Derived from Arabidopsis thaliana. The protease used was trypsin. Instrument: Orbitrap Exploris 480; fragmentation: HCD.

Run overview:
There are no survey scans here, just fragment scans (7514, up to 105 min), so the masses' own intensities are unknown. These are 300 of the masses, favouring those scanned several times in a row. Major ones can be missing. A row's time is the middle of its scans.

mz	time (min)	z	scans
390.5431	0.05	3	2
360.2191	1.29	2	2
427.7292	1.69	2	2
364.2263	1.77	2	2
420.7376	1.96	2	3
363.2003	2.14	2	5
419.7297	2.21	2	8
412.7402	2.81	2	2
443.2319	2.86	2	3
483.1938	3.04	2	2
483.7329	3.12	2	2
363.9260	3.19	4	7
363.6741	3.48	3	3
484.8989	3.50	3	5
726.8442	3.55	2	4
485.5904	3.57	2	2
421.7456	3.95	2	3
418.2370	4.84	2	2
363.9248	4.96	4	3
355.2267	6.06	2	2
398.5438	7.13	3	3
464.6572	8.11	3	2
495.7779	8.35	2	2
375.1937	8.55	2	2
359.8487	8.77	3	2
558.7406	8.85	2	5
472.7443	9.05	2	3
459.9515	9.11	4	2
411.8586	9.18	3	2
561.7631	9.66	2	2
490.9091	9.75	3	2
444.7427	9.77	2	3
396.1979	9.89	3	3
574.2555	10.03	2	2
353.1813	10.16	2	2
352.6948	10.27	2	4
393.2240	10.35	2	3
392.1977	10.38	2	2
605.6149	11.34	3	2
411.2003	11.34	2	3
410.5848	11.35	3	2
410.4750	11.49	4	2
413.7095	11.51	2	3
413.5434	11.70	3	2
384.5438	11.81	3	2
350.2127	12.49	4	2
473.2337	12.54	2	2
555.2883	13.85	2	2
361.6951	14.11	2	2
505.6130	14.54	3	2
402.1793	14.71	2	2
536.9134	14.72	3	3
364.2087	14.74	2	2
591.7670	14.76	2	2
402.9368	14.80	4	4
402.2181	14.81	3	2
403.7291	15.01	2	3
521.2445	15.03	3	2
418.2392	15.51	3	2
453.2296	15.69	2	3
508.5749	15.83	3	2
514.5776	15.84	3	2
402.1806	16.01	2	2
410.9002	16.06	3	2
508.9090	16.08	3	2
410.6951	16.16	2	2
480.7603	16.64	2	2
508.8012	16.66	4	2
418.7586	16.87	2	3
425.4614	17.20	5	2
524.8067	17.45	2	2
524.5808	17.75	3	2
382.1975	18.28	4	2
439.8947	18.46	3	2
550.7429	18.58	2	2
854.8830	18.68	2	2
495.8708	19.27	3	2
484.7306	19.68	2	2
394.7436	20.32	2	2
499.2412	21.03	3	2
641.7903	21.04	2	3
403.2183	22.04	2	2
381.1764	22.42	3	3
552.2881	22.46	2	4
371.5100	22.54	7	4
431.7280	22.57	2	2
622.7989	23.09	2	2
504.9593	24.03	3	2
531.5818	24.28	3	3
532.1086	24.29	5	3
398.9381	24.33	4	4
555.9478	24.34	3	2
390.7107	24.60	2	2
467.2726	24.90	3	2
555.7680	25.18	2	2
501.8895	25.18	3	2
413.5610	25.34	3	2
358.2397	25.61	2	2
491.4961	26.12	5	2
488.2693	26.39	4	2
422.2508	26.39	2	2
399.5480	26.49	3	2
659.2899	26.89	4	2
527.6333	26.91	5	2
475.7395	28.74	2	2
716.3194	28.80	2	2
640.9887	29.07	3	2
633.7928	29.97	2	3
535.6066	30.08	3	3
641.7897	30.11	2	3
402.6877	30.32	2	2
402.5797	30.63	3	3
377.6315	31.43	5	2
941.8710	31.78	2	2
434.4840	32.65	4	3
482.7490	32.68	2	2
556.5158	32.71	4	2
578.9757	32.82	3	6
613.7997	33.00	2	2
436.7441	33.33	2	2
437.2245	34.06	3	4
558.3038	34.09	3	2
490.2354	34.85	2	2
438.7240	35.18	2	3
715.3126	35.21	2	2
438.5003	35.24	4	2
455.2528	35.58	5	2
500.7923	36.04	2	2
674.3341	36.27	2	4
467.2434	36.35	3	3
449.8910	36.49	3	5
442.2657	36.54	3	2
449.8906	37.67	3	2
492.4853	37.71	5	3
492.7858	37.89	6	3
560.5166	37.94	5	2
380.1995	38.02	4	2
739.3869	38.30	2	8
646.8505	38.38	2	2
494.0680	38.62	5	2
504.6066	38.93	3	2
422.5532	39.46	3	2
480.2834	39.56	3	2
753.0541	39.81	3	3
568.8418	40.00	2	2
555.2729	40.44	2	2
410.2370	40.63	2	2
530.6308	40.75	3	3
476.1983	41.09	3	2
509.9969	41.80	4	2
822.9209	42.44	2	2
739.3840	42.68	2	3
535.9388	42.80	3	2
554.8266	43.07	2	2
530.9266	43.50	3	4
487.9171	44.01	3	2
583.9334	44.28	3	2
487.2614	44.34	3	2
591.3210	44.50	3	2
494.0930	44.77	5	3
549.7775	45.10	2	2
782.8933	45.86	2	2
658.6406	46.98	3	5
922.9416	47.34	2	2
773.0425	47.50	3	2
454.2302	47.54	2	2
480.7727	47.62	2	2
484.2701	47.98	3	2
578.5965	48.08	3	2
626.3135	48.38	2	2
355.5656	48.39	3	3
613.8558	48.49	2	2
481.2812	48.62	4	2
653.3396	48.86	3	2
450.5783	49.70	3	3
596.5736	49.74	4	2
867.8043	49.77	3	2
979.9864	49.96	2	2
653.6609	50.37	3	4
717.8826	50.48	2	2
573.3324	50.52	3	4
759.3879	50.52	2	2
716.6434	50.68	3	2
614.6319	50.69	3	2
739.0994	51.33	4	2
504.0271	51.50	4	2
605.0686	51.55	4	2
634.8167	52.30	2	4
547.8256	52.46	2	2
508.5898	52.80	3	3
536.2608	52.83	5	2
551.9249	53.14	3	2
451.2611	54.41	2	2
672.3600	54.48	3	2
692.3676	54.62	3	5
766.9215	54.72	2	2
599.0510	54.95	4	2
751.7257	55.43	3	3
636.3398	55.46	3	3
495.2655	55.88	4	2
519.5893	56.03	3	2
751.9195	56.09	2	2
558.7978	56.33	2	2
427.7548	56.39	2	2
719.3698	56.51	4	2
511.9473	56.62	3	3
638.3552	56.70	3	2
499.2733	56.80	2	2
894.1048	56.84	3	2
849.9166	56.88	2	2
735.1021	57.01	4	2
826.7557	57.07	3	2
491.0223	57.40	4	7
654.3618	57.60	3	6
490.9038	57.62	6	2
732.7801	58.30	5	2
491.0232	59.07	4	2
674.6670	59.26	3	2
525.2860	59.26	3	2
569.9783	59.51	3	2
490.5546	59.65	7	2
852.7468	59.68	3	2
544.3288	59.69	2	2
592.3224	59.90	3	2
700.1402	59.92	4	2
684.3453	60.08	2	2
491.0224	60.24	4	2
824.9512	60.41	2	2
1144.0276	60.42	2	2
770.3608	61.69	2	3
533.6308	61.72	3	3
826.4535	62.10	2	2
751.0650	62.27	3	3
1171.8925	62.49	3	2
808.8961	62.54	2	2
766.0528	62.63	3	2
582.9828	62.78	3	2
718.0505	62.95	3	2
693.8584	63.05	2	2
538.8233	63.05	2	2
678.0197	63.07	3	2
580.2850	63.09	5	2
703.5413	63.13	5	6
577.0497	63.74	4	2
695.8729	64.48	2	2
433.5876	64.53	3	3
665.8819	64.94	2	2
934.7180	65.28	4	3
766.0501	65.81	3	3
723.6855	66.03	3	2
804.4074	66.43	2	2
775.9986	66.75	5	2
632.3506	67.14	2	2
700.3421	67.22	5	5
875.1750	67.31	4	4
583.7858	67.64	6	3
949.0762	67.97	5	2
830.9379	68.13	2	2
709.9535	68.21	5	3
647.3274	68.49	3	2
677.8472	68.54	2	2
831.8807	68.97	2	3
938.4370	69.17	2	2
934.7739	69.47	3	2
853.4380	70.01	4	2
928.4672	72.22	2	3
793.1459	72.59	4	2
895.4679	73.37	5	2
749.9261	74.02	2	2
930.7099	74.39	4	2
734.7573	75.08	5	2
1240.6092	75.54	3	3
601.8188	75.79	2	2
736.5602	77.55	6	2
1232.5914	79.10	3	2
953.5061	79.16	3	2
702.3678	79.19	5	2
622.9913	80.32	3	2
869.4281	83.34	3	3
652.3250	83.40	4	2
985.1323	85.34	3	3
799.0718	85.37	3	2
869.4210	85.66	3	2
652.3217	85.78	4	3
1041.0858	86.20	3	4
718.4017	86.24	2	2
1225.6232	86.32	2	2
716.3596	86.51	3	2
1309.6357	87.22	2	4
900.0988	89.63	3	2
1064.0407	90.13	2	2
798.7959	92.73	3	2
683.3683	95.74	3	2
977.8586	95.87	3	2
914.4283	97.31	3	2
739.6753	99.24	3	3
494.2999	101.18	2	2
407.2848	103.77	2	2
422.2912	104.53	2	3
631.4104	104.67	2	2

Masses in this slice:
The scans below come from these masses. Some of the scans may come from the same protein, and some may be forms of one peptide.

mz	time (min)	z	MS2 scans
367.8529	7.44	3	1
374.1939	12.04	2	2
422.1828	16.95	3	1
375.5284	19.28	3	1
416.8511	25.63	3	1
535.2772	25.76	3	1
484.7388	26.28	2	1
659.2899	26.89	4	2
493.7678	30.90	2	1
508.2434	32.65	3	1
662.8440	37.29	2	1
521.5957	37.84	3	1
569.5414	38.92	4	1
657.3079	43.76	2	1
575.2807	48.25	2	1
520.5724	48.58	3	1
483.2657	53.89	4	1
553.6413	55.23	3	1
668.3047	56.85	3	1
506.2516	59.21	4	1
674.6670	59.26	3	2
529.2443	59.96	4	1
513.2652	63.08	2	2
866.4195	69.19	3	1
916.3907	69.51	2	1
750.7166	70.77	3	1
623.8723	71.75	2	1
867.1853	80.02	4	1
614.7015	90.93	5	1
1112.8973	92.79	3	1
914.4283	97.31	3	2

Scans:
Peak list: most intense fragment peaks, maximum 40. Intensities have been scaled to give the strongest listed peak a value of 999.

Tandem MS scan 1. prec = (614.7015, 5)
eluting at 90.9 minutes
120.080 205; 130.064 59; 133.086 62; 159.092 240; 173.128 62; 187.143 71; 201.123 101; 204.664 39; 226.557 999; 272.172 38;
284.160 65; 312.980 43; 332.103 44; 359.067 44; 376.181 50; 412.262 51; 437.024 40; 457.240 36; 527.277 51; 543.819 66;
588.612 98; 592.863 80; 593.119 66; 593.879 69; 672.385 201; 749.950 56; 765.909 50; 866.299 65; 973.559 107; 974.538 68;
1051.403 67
Peaks accounted for: F immonium (120.080), W immonium (159.092), y3 (412.262), y9++ (543.819), y5 (672.385), y13++ (765.909), y8 (973.559), b9 (1051.403)
Interpretation: SKC[Carbamidomethyl]DGMDAWIFDIDDTLLSTIPYHKK
Match confidence: tentative
Protein: hypothetical protein (AXX17_At1g03340, A0A178WEF3), if the peptide is right

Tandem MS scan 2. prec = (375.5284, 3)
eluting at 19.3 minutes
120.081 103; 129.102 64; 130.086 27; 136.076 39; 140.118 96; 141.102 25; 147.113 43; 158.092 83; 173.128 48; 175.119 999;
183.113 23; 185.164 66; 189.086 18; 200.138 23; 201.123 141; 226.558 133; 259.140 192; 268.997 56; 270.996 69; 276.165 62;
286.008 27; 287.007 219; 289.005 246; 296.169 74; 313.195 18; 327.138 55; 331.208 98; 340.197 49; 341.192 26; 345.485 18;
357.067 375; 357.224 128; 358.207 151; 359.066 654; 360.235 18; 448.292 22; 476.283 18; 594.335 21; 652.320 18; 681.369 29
Peaks accounted for: F immonium (120.081), y1-NH3 (158.092), y1 (175.119), a2 (200.138), y6++ (341.192), y3 (360.235), y5 (594.335), y6 (681.369)
Interpretation: NLDTSSFGKR
Match confidence: fairly confident
Protein: Berberine bridge enzyme-like 19 (At4g20830, Q9SVG4)

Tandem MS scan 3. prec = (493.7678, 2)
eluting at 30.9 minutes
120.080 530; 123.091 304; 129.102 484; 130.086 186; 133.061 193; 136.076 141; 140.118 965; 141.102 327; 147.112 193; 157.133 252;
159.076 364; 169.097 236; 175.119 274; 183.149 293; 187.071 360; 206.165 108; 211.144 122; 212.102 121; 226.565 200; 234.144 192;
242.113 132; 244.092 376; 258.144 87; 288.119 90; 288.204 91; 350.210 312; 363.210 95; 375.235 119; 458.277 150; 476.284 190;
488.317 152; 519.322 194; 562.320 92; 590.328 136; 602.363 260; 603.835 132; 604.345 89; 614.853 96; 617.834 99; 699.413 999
Peaks accounted for: a2 (159.076), y1 (175.119), b2 (187.071), b3 (288.119), y6++ (350.210), y3 (375.235), y4 (488.317), y5 (602.363), y6 (699.413)
Interpretation: DATPNLTVR
Match confidence: confident
Protein: Peroxidase 3 (PER3, O23044)

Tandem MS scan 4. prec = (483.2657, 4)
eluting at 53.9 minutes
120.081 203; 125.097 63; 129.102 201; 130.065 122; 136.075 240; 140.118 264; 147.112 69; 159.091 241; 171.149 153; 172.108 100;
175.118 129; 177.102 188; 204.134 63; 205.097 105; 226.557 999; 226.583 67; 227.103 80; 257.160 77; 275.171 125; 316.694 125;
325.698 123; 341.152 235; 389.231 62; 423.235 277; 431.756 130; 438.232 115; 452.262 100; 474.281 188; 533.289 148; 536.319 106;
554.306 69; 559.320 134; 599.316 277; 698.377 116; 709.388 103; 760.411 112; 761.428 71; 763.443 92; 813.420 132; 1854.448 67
Peaks accounted for: F immonium (120.081), y1 (175.118), y5-NH3++ (316.694), y3 (423.235), y4 (536.319), y9++ (559.320), b5 (599.316), b6 (698.377), y6 (763.443)
Interpretation: ERIEAVDPEKNLITFR
Match confidence: fairly confident
Protein: MLP-like protein 34 (MLP34, Q9SSK7)

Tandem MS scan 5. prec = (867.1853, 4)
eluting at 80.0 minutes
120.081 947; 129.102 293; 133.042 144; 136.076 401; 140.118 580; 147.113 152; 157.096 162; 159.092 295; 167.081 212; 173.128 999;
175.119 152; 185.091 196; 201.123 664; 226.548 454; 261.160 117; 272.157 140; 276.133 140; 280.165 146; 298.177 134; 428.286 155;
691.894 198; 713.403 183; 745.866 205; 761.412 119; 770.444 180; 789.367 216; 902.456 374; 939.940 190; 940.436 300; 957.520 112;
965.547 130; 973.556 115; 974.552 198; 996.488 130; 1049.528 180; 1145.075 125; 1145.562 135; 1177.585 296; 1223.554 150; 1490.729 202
Peaks accounted for: F immonium (120.081), y1-H2O (129.102), C(cam) immonium (133.042), Y immonium (136.076), y1 (147.113), PSL-H2O internal (280.165), PSL internal (298.177), y13++ (745.866), b6 (789.367), b7 (902.456), y17++ (939.940), y8-NH3 (940.436), y18++ (996.488), b8 (1049.528), y21++ (1145.075), b9 (1177.585), y10 (1223.554), y13 (1490.729)
Interpretation: FRC[Carbamidomethyl]PEVLFQPSLIGMEAPGIHETTYNSIMK
Match confidence: fairly confident
Protein: Actin-7 (ACT7, P53492)

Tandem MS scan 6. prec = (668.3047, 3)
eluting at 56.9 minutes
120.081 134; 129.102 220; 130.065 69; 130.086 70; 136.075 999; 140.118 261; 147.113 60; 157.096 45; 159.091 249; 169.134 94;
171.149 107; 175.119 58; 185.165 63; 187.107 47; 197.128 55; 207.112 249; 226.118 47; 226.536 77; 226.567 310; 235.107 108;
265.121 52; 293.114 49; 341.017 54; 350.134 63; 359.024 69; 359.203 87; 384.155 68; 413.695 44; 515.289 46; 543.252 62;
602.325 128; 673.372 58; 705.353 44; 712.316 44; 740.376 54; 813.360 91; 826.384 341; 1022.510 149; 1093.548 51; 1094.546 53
Peaks accounted for: y1-H2O (129.102), y1-NH3 (130.086), Y immonium (136.075), y1 (147.113), W immonium (159.091), PV-CO internal (169.134), PV internal (197.128), a2 (207.112), b2 (235.107), YE internal (293.114), YEG internal (350.134), GYY internal (384.155), y7++ (413.695), y5 (543.252), y7 (826.384), y9 (1022.510), y10 (1093.548), y10 M+1 (1094.546)
Interpretation: YAYEGYYAPVPWHDGSK
Match confidence: fairly confident
Protein: YTH domain-containing protein ECT2 (ECT2, Q9LJE5)

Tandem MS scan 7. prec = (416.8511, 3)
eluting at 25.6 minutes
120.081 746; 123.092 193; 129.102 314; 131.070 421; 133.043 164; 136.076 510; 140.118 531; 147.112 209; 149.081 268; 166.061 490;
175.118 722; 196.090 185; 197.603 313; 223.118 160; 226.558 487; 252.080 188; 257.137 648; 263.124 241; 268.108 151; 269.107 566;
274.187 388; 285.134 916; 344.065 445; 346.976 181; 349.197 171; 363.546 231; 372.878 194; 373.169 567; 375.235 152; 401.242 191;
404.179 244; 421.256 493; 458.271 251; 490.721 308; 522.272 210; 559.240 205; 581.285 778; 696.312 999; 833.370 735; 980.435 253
Peaks accounted for: F immonium (120.081), C(cam) immonium (133.043), y1 (175.118), b2 (269.107), y2 (274.187), y8+++ (373.169), y3 (421.256), y7++ (490.721), y4 (581.285), y5 (696.312), y6 (833.370), y7 (980.435)
Interpretation: MHFHDC[Carbamidomethyl]FVR
Match confidence: confident
Protein: Peroxidase 3 (PER3, O23044) (or a close relative)

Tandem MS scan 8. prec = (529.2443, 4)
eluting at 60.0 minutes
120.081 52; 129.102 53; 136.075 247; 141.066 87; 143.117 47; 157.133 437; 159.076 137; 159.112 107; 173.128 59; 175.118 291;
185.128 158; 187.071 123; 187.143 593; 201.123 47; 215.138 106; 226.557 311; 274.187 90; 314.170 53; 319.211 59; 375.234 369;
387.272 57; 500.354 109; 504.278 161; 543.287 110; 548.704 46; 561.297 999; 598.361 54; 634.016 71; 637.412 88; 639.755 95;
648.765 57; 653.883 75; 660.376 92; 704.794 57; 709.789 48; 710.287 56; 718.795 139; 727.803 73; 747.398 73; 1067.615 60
Peaks accounted for: -
Interpretation: no peptide assigned

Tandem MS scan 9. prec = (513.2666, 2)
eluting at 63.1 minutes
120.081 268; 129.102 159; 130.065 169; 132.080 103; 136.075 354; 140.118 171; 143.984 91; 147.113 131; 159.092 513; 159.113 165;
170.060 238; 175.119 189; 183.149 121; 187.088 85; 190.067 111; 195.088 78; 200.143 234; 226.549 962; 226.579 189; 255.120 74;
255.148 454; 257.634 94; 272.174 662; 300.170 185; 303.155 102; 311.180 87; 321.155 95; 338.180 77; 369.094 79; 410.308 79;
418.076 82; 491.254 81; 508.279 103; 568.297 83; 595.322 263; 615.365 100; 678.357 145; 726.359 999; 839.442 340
Peaks accounted for: Y immonium (136.075), W immonium (159.092), y1 (175.119), a2 (272.174), b2 (300.170), y2-NH3 (321.155), y2 (338.180), y4-NH3 (491.254), y4 (508.279), y5 (595.322), y6 (726.359), y7 (839.442)
Interpretation: WLMSLGYR
Match confidence: confident
Protein: hypothetical protein (AXX17_At1g03340, A0A178WEF3)

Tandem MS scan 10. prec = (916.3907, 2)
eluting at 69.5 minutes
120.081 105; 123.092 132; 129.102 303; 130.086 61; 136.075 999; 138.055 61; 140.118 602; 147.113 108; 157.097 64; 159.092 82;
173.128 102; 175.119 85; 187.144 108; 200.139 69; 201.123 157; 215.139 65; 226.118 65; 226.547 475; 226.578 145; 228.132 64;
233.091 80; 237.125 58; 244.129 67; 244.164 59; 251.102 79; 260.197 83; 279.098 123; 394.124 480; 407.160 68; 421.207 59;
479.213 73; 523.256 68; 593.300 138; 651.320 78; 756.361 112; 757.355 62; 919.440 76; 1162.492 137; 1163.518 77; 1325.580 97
Peaks accounted for: y1-H2O (129.102), y1-NH3 (130.086), Y immonium (136.075), y1 (147.113), a2 (251.102), y2 (260.197), b2 (279.098), b3 (394.124), YDQ internal (407.160), y5 (593.300), y6 (756.361), y7 (919.440), y9 (1162.492), y10 (1325.580)
Interpretation: YDDLYDQYYSMDIK
Match confidence: confident
Protein: Cytochrome b-c1 complex subunit 7-1, mitochondrial (QCR7-1, Q9SUU5)

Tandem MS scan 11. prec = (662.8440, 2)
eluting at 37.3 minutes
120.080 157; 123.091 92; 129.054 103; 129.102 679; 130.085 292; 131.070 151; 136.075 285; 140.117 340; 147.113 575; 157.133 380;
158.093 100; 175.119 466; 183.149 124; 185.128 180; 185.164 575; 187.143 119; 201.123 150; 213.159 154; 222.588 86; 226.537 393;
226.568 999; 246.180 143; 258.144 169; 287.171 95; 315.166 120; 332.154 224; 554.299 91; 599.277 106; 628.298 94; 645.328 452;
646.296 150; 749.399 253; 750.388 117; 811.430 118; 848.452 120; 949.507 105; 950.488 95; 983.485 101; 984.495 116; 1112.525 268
Peaks accounted for: y1-H2O (129.102), y1-NH3 (130.085), Y immonium (136.075), y1 (147.113), a2 (185.164), b2 (213.159), y6 (811.430), y8 (983.485), y8 M+1 (984.495), y9 (1112.525)
Interpretation: VIEGDLMKEYK
Match confidence: fairly confident
Protein: MLP-like protein 34 (MLP34, Q9SSK7) (or a close relative)

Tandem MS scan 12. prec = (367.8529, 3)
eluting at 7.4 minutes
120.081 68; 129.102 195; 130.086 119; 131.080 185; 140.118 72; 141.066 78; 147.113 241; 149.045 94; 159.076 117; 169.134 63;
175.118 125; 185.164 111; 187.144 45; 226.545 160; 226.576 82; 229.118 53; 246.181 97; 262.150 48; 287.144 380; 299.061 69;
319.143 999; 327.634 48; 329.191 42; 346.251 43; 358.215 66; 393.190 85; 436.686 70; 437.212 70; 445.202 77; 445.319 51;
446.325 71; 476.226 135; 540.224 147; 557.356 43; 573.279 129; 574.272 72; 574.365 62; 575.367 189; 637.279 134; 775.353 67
Peaks accounted for: F immonium (120.081), y1 (175.118), a2 (185.164), y7-NH3++ (436.686), y3 (437.212), y7++ (445.202), y4 (574.272), y6 (775.353)
Interpretation: IVNSNHFDR
Match confidence: fairly confident
Protein: Aldehyde dehydrogenase family 3 member H1 (ALDH3H1, Q70DU8)

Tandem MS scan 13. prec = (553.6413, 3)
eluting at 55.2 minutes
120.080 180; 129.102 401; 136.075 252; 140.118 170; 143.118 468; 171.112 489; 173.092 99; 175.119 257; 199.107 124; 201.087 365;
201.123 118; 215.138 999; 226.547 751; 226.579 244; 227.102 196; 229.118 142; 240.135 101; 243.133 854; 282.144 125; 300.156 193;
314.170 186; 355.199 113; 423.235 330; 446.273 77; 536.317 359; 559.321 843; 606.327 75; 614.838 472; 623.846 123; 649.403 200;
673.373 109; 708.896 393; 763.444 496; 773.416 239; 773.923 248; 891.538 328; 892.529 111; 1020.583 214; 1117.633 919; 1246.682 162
Peaks accounted for: F immonium (120.080), AV-CO internal (143.118), AV internal (171.112), EA-CO internal (173.092), y1 (175.119), EP-CO internal (199.107), EA internal (201.087), VE-CO internal (201.123), a2 (215.138), EP internal (227.102), VE internal (229.118), b2 (243.133), EAV-H2O internal (282.144), EAV internal (300.156), b3 (314.170), PEK internal (355.199), y3 (423.235), y7++ (446.273), y4 (536.317), y9++ (559.321), y10-H2O++ (614.838), y10++ (623.846), y5 (649.403), y11++ (673.373), y12++ (708.896), y6 (763.444), y13++ (773.416), y13++ M+1 (773.923), y7 (891.538), y8 (1020.583), y9 (1117.633), y10 (1246.682)
Interpretation: IEAVEPEKNLITFR
Match confidence: confident
Protein: MLP-like protein 34 (MLP34, Q9SSK7) (or a close relative)

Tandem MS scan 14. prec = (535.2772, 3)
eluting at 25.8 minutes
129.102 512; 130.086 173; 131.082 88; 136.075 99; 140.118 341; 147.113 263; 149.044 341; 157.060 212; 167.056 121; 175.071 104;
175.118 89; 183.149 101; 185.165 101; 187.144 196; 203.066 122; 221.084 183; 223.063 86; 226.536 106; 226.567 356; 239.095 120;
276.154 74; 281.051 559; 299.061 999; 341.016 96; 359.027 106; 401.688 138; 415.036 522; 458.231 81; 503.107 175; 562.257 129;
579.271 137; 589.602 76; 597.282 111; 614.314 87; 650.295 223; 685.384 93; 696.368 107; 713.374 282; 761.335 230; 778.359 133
Peaks accounted for: y1-H2O (129.102), y1-NH3 (130.086), y1 (147.113), y2 (276.154), b5-NH3 (597.282), b5 (614.314), y6 (650.295), a6 (685.384), b6-NH3 (696.368), b6 (713.374), y7-NH3 (761.335), y7 (778.359)
Interpretation: KIEENVLQGSETEK
Match confidence: fairly confident
Protein: Serrate RNA effector molecule (SE, Q9ZVD0)

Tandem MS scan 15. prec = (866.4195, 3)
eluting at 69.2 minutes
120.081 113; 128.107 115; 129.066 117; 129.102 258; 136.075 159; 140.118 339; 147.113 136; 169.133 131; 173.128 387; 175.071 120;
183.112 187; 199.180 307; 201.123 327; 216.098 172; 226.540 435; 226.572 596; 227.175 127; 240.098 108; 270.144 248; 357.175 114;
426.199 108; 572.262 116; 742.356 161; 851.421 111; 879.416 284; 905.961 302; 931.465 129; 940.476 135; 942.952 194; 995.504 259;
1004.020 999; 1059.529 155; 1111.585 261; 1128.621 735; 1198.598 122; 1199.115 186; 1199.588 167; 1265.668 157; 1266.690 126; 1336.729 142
Peaks accounted for: y1-H2O (129.102), Y immonium (136.075), y1 (147.113), a2 (199.180), b2 (227.175), y7-H2O (879.416), y17++ (942.952)
Interpretation: LLEQDNPDLGYDAAKGEYVDMIK
Match confidence: tentative
Protein: Chaperonin CPN60-like 1, mitochondrial (At2g33210, Q8L7B5), if the peptide is right

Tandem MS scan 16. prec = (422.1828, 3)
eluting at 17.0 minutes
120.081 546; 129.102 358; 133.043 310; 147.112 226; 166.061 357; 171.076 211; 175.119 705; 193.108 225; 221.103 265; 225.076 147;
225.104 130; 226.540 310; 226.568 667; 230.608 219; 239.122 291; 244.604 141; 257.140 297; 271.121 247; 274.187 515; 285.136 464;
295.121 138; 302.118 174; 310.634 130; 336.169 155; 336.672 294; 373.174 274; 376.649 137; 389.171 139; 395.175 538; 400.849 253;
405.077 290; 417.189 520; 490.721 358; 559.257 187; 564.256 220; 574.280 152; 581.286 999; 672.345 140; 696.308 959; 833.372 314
Relative to scan 7, the neutral mass is about 16.00 Da heavier. Recurring here: scan 7's y1, y2, y4, y5, y6, y7++ and y8+++.
Peaks accounted for: F immonium (120.081), C(cam) immonium (133.043), y1 (175.119), b2-CH4SO (221.103), HF-CO internal (257.140), y2 (274.187), HF internal (285.136), y8+++ (373.174), precursor-CH4SO+++ (400.849), y6++ (417.189), y7++ (490.721), y8++ (559.257), y4-NH3 (564.256), y4 (581.286), y5 (696.308), y6 (833.372)
Interpretation: M[Oxidation]HFHDC[Carbamidomethyl]FVR
Match confidence: confident
Protein: Peroxidase 3 (PER3, O23044) (or a close relative)

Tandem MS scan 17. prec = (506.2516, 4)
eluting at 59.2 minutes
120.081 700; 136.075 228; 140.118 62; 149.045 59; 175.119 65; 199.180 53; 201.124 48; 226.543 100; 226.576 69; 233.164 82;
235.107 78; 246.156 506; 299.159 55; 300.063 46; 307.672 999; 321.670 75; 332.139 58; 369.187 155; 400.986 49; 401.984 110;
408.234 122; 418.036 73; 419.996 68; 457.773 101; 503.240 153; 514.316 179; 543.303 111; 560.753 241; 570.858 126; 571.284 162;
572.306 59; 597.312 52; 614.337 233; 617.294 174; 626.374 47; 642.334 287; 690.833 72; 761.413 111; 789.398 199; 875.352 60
Peaks accounted for: F immonium (120.081), Y immonium (136.075), y1 (175.119), YA internal (235.107), y2 (246.156), y5-NH3++ (299.159), y5++ (307.672), b6++ (321.670), DPR internal (369.187), b4 (408.234), y8++ (503.240), y9++ (560.753), y5-NH3 (597.312), y5 (614.337), y10++ (617.294), b6 (642.334), y11++ (690.833), a7 (761.413), b7 (789.398)
Interpretation: RPPGYAFLDFEDPRDAR
Match confidence: confident
Protein: Serine/arginine-rich splicing factor RSZ22 (RSZ22, O81126)

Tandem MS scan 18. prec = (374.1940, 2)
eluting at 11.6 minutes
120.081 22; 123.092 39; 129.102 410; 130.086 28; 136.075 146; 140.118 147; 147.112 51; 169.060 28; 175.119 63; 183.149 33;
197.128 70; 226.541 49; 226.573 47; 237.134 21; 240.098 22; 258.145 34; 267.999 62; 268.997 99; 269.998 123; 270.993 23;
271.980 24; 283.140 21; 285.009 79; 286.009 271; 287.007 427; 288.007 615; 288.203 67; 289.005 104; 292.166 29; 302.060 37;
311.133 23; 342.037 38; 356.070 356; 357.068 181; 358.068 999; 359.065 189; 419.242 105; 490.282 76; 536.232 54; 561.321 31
Peaks accounted for: b2-H2O (169.060), y1 (175.119), y4-NH3++ (237.134), b3-H2O (240.098), y2 (288.203), b4-H2O (311.133), y3 (419.242), y4 (490.282), y5 (561.321)
Interpretation: EGAAMIR
Match confidence: fairly confident
Protein: Pyridoxal 5'-phosphate synthase subunit PDX1.3 (PDX13, Q8L940) (or a close relative)

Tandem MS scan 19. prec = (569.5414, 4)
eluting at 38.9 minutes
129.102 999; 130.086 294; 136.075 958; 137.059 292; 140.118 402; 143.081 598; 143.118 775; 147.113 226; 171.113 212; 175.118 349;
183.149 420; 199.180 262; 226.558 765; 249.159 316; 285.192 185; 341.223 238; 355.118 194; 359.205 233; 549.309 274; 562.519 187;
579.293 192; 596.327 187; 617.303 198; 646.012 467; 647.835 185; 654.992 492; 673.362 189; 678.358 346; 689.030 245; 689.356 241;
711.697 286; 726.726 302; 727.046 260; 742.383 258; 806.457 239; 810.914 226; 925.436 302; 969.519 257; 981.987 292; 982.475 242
Peaks accounted for: Y immonium (136.075), b2 (143.081), y1 (175.118), y4 (549.309), y15+++ (617.303), y16+++ (654.992), y5 (678.358), y18+++ (711.697), y12++ (742.383), y6 (806.457), y13++ (810.914), y15++ (925.436), y7 (969.519), y16++ (981.987)
Interpretation: AAGILDNHAEGEKYKENFLR
Match confidence: confident
Protein: B12D protein (AXX17_At3g42170, A0A178V7L9)

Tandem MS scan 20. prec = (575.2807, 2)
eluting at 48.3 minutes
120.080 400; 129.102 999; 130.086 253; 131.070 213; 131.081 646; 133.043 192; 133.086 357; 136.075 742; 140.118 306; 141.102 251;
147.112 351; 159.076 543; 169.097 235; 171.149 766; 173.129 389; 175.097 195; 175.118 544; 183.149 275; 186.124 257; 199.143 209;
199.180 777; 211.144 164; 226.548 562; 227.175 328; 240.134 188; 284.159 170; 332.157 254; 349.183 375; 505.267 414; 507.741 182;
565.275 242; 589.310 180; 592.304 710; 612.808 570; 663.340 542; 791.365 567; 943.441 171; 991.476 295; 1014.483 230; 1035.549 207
Peaks accounted for: a2 (131.081), b2 (159.076), y1 (175.118), y4 (589.310), y6 (791.365), y8 (991.476)
Interpretation: SASLSDDWIR
Match confidence: fairly confident
Protein: glucan endo-1,3-beta-D-glucosidase (Q8LB06)

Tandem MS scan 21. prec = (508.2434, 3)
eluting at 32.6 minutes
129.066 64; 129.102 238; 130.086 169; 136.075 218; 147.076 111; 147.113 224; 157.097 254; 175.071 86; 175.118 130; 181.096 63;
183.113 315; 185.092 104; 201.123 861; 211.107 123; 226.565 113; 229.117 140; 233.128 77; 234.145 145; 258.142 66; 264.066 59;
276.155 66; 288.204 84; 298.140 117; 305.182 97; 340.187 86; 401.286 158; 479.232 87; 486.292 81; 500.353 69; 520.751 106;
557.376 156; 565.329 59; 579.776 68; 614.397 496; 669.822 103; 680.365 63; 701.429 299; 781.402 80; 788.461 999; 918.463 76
Peaks accounted for: y1-H2O (129.102), y1-NH3 (130.086), Y immonium (136.075), y1 (147.113), a2 (157.097), b2 (185.092), y4-NH3++ (201.123), y2 (234.145), y3 (305.182), y12+++ (479.232), y5 (565.329), y10-NH3++ (579.776), y11++ (669.822), y6 (680.365), y7 (781.402), y8 (918.463)
Interpretation: SPYQEHTDFLASK
Match confidence: confident
Protein: Small ribosomal subunit protein uS5x (RPS2C, P49688)

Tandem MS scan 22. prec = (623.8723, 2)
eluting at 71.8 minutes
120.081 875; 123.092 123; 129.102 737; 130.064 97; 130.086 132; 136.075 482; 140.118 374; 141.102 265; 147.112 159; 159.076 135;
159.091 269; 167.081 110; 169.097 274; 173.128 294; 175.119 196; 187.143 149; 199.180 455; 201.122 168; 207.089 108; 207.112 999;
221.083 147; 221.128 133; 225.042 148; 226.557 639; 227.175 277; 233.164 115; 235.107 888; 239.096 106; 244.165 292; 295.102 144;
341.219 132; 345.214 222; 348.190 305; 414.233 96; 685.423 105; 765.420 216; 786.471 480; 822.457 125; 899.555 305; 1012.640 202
Peaks accounted for: F immonium (120.081), y1-H2O (129.102), y1-NH3 (130.086), y1 (147.112), VT-CO internal (173.128), LI-CO internal (199.180), VT internal (201.122), a2 (207.112), LI internal (227.175), b2 (235.107), y2 (244.165), IQV internal (341.219), y3 (345.214), b3 (348.190), y6 (685.423), y7 (786.471), y8 (899.555), y9 (1012.640)
Interpretation: SFLITIQVTPK
Match confidence: fairly confident
Next best: SFLLTIQVTPK (doubtful)
These differ only by I and L, which have the same mass.
Protein: MLP-like protein 34 (MLP34, Q9SSK7) (or a close relative)

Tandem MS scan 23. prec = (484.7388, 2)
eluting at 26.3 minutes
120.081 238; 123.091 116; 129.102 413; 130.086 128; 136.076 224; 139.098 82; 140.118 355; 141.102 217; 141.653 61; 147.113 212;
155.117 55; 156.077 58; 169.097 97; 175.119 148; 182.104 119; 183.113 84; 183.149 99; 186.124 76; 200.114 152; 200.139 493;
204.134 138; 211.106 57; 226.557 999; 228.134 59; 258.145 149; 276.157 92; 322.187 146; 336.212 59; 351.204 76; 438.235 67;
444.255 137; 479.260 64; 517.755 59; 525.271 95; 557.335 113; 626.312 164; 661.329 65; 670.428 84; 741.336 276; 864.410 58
Compared with scan 2, the neutral mass is about 156.10 Da lighter. Shifted by that mass: scan 2's y3 to 204.134 (y2 here), y5 to 438.235 (y4 here), y6 to 525.271 (y5 here).
Peaks accounted for: F immonium (120.081), y1-H2O (129.102), y1-NH3 (130.086), y1 (147.113), y2-H2O (186.124), a2 (200.139), y2 (204.134), b2-NH3 (211.106), b2 (228.134), y3 (351.204), y4 (438.235), y5 (525.271), y6 (626.312), y7 (741.336)
Interpretation: NLDTSSFGK
Match confidence: confident
Protein: Berberine bridge enzyme-like 19 (At4g20830, Q9SVG4)

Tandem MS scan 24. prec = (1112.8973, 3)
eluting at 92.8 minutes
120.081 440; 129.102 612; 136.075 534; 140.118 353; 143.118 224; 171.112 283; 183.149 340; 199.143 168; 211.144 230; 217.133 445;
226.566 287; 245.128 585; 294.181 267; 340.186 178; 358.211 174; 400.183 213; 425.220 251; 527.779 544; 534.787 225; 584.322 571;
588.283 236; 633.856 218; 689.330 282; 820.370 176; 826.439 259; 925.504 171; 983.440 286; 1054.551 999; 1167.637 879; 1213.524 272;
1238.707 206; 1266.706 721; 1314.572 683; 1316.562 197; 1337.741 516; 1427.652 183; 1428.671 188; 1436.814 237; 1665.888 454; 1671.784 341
Peaks accounted for: F immonium (120.081), y1-H2O (129.102), Y immonium (136.075), VA-CO internal (143.118), VA internal (171.112), b2 (199.143), PF-CO internal (217.133), PF internal (245.128), y2 (294.181), PFI internal (358.211), AVND internal (400.183), y3 (425.220), b9++ (527.779), b10++ (584.322), y4 (588.283), b11++ (633.856), y5 (689.330), y6 (820.370), b7 (826.439), b8 (925.504), y7 (983.440), b9 (1054.551), b10 (1167.637), y9 (1213.524), a11 (1238.707), b11 (1266.706), y10 (1314.572), b12 (1337.741), y11 (1427.652), b13 (1436.814), b15 (1665.888), y13 (1671.784)
Interpretation: VVLQRDDVELVAVNDPFITTEYMTYMFK
Match confidence: fairly confident
Protein: Glyceraldehyde-3-phosphate dehydrogenase GAPC2, cytosolic (GAPC2, Q9FX54) (or a close relative)

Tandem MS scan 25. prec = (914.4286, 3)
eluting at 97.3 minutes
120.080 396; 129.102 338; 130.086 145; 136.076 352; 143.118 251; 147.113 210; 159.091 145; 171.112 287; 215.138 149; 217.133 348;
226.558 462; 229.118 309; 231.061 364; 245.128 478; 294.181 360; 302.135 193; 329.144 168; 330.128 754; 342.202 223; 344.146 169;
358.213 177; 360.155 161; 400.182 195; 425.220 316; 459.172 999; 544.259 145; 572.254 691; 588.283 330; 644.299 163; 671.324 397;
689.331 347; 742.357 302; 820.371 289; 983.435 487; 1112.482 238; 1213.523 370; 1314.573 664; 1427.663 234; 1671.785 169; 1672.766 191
Relative to scan 24, this peptide measures about 595.41 Da lighter. The peaks in common include scan 24's y4, y5, y6, y7, y9, y10, y11 and y13.
Peaks accounted for: F immonium (120.080), y1-H2O (129.102), y1-NH3 (130.086), Y immonium (136.076), VA-CO internal (143.118), y1 (147.113), VA internal (171.112), IT internal (215.138), PF-CO internal (217.133), VE internal (229.118), b2 (231.061), PF internal (245.128), y2 (294.181), a3 (302.135), VND internal (329.144), b3 (330.128), VEL internal (342.202), DVE internal (344.146), PFI internal (358.213), DPF internal (360.155), AVND internal (400.182), y3 (425.220), b4 (459.172), a5 (544.259), b5 (572.254), y4 (588.283), b6 (671.324), y5 (689.331), b7 (742.357), y6 (820.371), y7 (983.435), y8 (1112.482), y9 (1213.523), y10 (1314.573), y11 (1427.663), y13 (1671.785)
Interpretation: DDVELVAVNDPFITTEYMTYMFK
Match confidence: confident
Protein: Glyceraldehyde-3-phosphate dehydrogenase GAPC2, cytosolic (GAPC2, Q9FX54) (or a close relative)

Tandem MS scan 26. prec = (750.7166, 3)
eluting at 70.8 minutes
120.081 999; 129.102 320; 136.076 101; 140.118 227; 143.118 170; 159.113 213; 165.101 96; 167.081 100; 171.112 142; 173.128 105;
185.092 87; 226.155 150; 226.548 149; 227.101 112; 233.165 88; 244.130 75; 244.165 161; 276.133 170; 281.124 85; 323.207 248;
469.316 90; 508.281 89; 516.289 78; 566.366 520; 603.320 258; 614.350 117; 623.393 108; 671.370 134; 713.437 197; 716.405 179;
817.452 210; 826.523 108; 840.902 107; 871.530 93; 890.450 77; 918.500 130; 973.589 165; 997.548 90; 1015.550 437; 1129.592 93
Peaks accounted for: F immonium (120.081), a2 (143.118), b2 (171.112), FQ internal (276.133), y9++ (508.281), y4 (516.289), y5 (603.320), y6 (716.405), y7 (817.452), y8 (918.500), y9-H2O (997.548), y9 (1015.550), y10 (1129.592)
Interpretation: GLFQSDSALTTNPTTLSNINR
Match confidence: fairly confident
Protein: Peroxidase 3 (PER3, O23044)

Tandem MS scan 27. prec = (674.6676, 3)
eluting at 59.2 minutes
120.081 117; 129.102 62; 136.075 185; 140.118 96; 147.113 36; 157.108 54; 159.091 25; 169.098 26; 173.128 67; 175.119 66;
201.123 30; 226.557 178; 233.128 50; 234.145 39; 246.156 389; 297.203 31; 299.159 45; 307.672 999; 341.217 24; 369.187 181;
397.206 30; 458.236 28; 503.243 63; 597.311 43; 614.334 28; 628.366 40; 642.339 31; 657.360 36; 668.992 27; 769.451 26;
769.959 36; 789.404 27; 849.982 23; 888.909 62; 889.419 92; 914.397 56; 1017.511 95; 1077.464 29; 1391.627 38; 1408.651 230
The same neutral mass as scan 17, in a different charge state and at about the same time. Shared peaks include that scan's b6, b7, y1, y2, y5, y5++ and y8++.
Peaks accounted for: F immonium (120.081), Y immonium (136.075), y1-H2O (157.108), y1 (175.119), y2 (246.156), y5-NH3++ (299.159), y5++ (307.672), DPR internal (369.187), y8++ (503.243), y5-NH3 (597.311), y5 (614.334), b6 (642.339), precursor-NH3+++ (668.992), b7 (789.404), b15++ (888.909), b9 (1017.511), b12-NH3 (1391.627), b12 (1408.651)
Interpretation: RPPGYAFLDFEDPRDAR
Match confidence: fairly confident
Protein: Serine/arginine-rich splicing factor RSZ22 (RSZ22, O81126)

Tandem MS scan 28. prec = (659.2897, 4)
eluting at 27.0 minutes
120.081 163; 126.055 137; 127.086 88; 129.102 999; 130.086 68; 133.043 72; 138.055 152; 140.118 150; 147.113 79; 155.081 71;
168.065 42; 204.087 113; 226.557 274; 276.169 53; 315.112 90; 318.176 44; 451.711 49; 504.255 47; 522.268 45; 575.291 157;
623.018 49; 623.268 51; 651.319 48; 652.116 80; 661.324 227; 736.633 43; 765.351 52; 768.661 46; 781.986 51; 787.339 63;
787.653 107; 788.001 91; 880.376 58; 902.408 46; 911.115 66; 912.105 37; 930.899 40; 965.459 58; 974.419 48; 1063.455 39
Peaks accounted for: F immonium (120.081), y1-H2O (129.102), y1-NH3 (130.086), C(cam) immonium (133.043), y1 (147.113), b2 (276.169), y4 (318.176), y9++ (451.711), y6 (522.268), y7 (651.319), y8 (765.351), y9 (902.408)
Interpretation: FKGPC[Carbamidomethyl]VSTHNC[Carbamidomethyl]ANVC[Carbamidomethyl]HNEGFGGGK
Match confidence: fairly confident
Protein: Defensin-like protein 1 (PDF2.3, Q9ZUL7)

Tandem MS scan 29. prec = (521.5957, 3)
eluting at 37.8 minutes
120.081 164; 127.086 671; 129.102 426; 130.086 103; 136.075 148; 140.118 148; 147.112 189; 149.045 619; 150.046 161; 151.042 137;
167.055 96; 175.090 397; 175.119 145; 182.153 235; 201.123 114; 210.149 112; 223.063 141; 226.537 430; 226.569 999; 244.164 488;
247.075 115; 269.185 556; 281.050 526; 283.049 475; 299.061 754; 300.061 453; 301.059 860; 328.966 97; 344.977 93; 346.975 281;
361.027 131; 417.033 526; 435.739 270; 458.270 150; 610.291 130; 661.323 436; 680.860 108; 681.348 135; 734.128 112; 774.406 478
Peaks accounted for: y1-H2O (129.102), y1-NH3 (130.086), Y immonium (136.075), y1 (147.112), a2 (175.090), y2 (244.164), y11++ (680.860)
Interpretation: AMDLSMKHEYLPK
Match confidence: fairly confident
Protein: Cytochrome b-c1 complex subunit 7-1, mitochondrial (QCR7-1, Q9SUU5)

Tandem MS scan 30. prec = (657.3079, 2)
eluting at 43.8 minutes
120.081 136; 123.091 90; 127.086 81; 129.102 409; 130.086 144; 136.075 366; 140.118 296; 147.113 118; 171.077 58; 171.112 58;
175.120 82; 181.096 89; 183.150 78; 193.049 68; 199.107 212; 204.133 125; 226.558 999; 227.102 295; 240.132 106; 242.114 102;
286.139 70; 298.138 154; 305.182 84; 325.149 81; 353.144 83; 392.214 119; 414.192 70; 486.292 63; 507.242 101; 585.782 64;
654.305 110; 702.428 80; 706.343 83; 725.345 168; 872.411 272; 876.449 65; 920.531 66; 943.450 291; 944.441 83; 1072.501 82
Peaks accounted for: F immonium (120.081), y1-H2O (129.102), y1-NH3 (130.086), y1 (147.113), y2 (204.133), b3 (242.114), PEA internal (298.138), y3 (305.182), b4-H2O (353.144), y4 (392.214), y5 (507.242), y6 (654.305), y7 (725.345), y8 (872.411), y9 (943.450), y10 (1072.501)
Interpretation: SGPEAFAFDSTGK
Match confidence: fairly confident
Protein: Protein STRICTOSIDINE SYNTHASE-LIKE 12 (SSL12, P94111)

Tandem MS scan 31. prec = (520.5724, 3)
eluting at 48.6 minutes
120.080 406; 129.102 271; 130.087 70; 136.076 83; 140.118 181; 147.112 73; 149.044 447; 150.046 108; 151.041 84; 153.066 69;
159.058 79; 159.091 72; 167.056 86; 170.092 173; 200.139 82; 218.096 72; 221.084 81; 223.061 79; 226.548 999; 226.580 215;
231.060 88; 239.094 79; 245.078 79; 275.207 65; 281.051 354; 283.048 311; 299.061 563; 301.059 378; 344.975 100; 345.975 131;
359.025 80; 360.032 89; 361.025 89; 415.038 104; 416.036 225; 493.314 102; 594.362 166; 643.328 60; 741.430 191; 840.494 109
Peaks accounted for: F immonium (120.080), y1-H2O (129.102), y1-NH3 (130.087), y1 (147.112), a2 (218.096), y2 (275.207), y4 (493.314), y5 (594.362), y6 (741.430), y7 (840.494)
Interpretation: NMDDDEVFTFAKK
Match confidence: confident
Protein: Pyridoxal 5'-phosphate synthase subunit PDX1.3 (PDX13, Q8L940) (or a close relative)

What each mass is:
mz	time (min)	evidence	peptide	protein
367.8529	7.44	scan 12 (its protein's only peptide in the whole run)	IVNSNHFDR	ALDH3H1 (rests on one peptide)
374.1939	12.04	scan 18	EGAAMIR	PDX13 (or a close relative)
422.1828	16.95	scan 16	M[Oxidation]HFHDC[Carbamidomethyl]FVR	PER3 (or a close relative)
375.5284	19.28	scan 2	NLDTSSFGKR	At4g20830
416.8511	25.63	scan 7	MHFHDC[Carbamidomethyl]FVR	PER3 (or a close relative)
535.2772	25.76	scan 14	KIEENVLQGSETEK	SE
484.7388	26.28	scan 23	NLDTSSFGK	At4g20830
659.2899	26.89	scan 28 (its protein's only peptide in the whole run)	FKGPC[Carbamidomethyl]VSTHNC[Carbamidomethyl]ANVC[Carbamidomethyl]HNEGFGGGK	PDF2.3 (rests on one peptide)
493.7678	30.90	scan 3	DATPNLTVR	PER3
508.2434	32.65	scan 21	SPYQEHTDFLASK	RPS2C
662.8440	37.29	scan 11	VIEGDLMKEYK	MLP34 (or a close relative)
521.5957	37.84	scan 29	AMDLSMKHEYLPK	QCR7-1
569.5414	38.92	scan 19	AAGILDNHAEGEKYKENFLR	B12D protein (A0A178V7L9)
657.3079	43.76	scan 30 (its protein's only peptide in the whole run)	SGPEAFAFDSTGK	SSL12 (rests on one peptide)
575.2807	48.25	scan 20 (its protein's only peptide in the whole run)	SASLSDDWIR	glucan endo-1,3-beta-D-glucosidase (Q8LB06) (rests on one peptide)
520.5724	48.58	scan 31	NMDDDEVFTFAKK	PDX13 (or a close relative)
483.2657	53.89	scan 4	ERIEAVDPEKNLITFR	MLP34
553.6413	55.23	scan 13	IEAVEPEKNLITFR	MLP34 (or a close relative)
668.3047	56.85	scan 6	YAYEGYYAPVPWHDGSK	ECT2
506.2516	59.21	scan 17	RPPGYAFLDFEDPRDAR	RSZ22
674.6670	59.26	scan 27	RPPGYAFLDFEDPRDAR	RSZ22
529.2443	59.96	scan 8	unlabelled	-
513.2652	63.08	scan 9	WLMSLGYR	hypothetical protein (A0A178WEF3)
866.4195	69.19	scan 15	LLEQDNPDLGYDAAKGEYVDMIK (uncertain)	At2g33210, if the peptide is right
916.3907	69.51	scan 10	YDDLYDQYYSMDIK	QCR7-1
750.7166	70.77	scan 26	GLFQSDSALTTNPTTLSNINR	PER3
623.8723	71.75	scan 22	SFLITIQVTPK	MLP34 (or a close relative)
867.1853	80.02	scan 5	FRC[Carbamidomethyl]PEVLFQPSLIGMEAPGIHETTYNSIMK	ACT7
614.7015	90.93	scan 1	SKC[Carbamidomethyl]DGMDAWIFDIDDTLLSTIPYHKK (uncertain)	hypothetical protein (A0A178WEF3), if the peptide is right
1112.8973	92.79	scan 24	VVLQRDDVELVAVNDPFITTEYMTYMFK	GAPC2 (or a close relative)
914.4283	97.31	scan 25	DDVELVAVNDPFITTEYMTYMFK	GAPC2 (or a close relative)

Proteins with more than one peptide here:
- Scans 2 and 23: 2 peptides of Berberine bridge enzyme-like 19 (At4g20830, Q9SVG4). These scans cover residues 372-381 of its 570 residues.
- Scans 3, 7, 16 and 26: 3 peptides of Peroxidase 3 (PER3, O23044). These scans cover residues 63-71, 89-97 and 264-284 of its 326 residues. 1 of the peptides could also come from a close relative.
- Scans 4, 11, 13 and 22: 4 peptides of MLP-like protein 34 (MLP34, Q9SSK7). These scans cover residues 79-114 and 233-248 of its 316 residues. 3 of the peptides could also come from a close relative.
- Scans 10 and 29: 2 peptides of Cytochrome b-c1 complex subunit 7-1, mitochondrial (QCR7-1, Q9SUU5). These scans cover residues 35-48 and 69-81 of its 122 residues.
- Scans 18 and 31: 2 peptides of Pyridoxal 5'-phosphate synthase subunit PDX1.3 (PDX13, Q8L940). These scans cover residues 157-163 and 192-204 of its 309 residues. Each could also come from a close relative.
- Scans 24 and 25: 2 peptides of Glyceraldehyde-3-phosphate dehydrogenase GAPC2, cytosolic (GAPC2, Q9FX54). These scans cover residues 23-50 of its 338 residues. Each could also come from a close relative.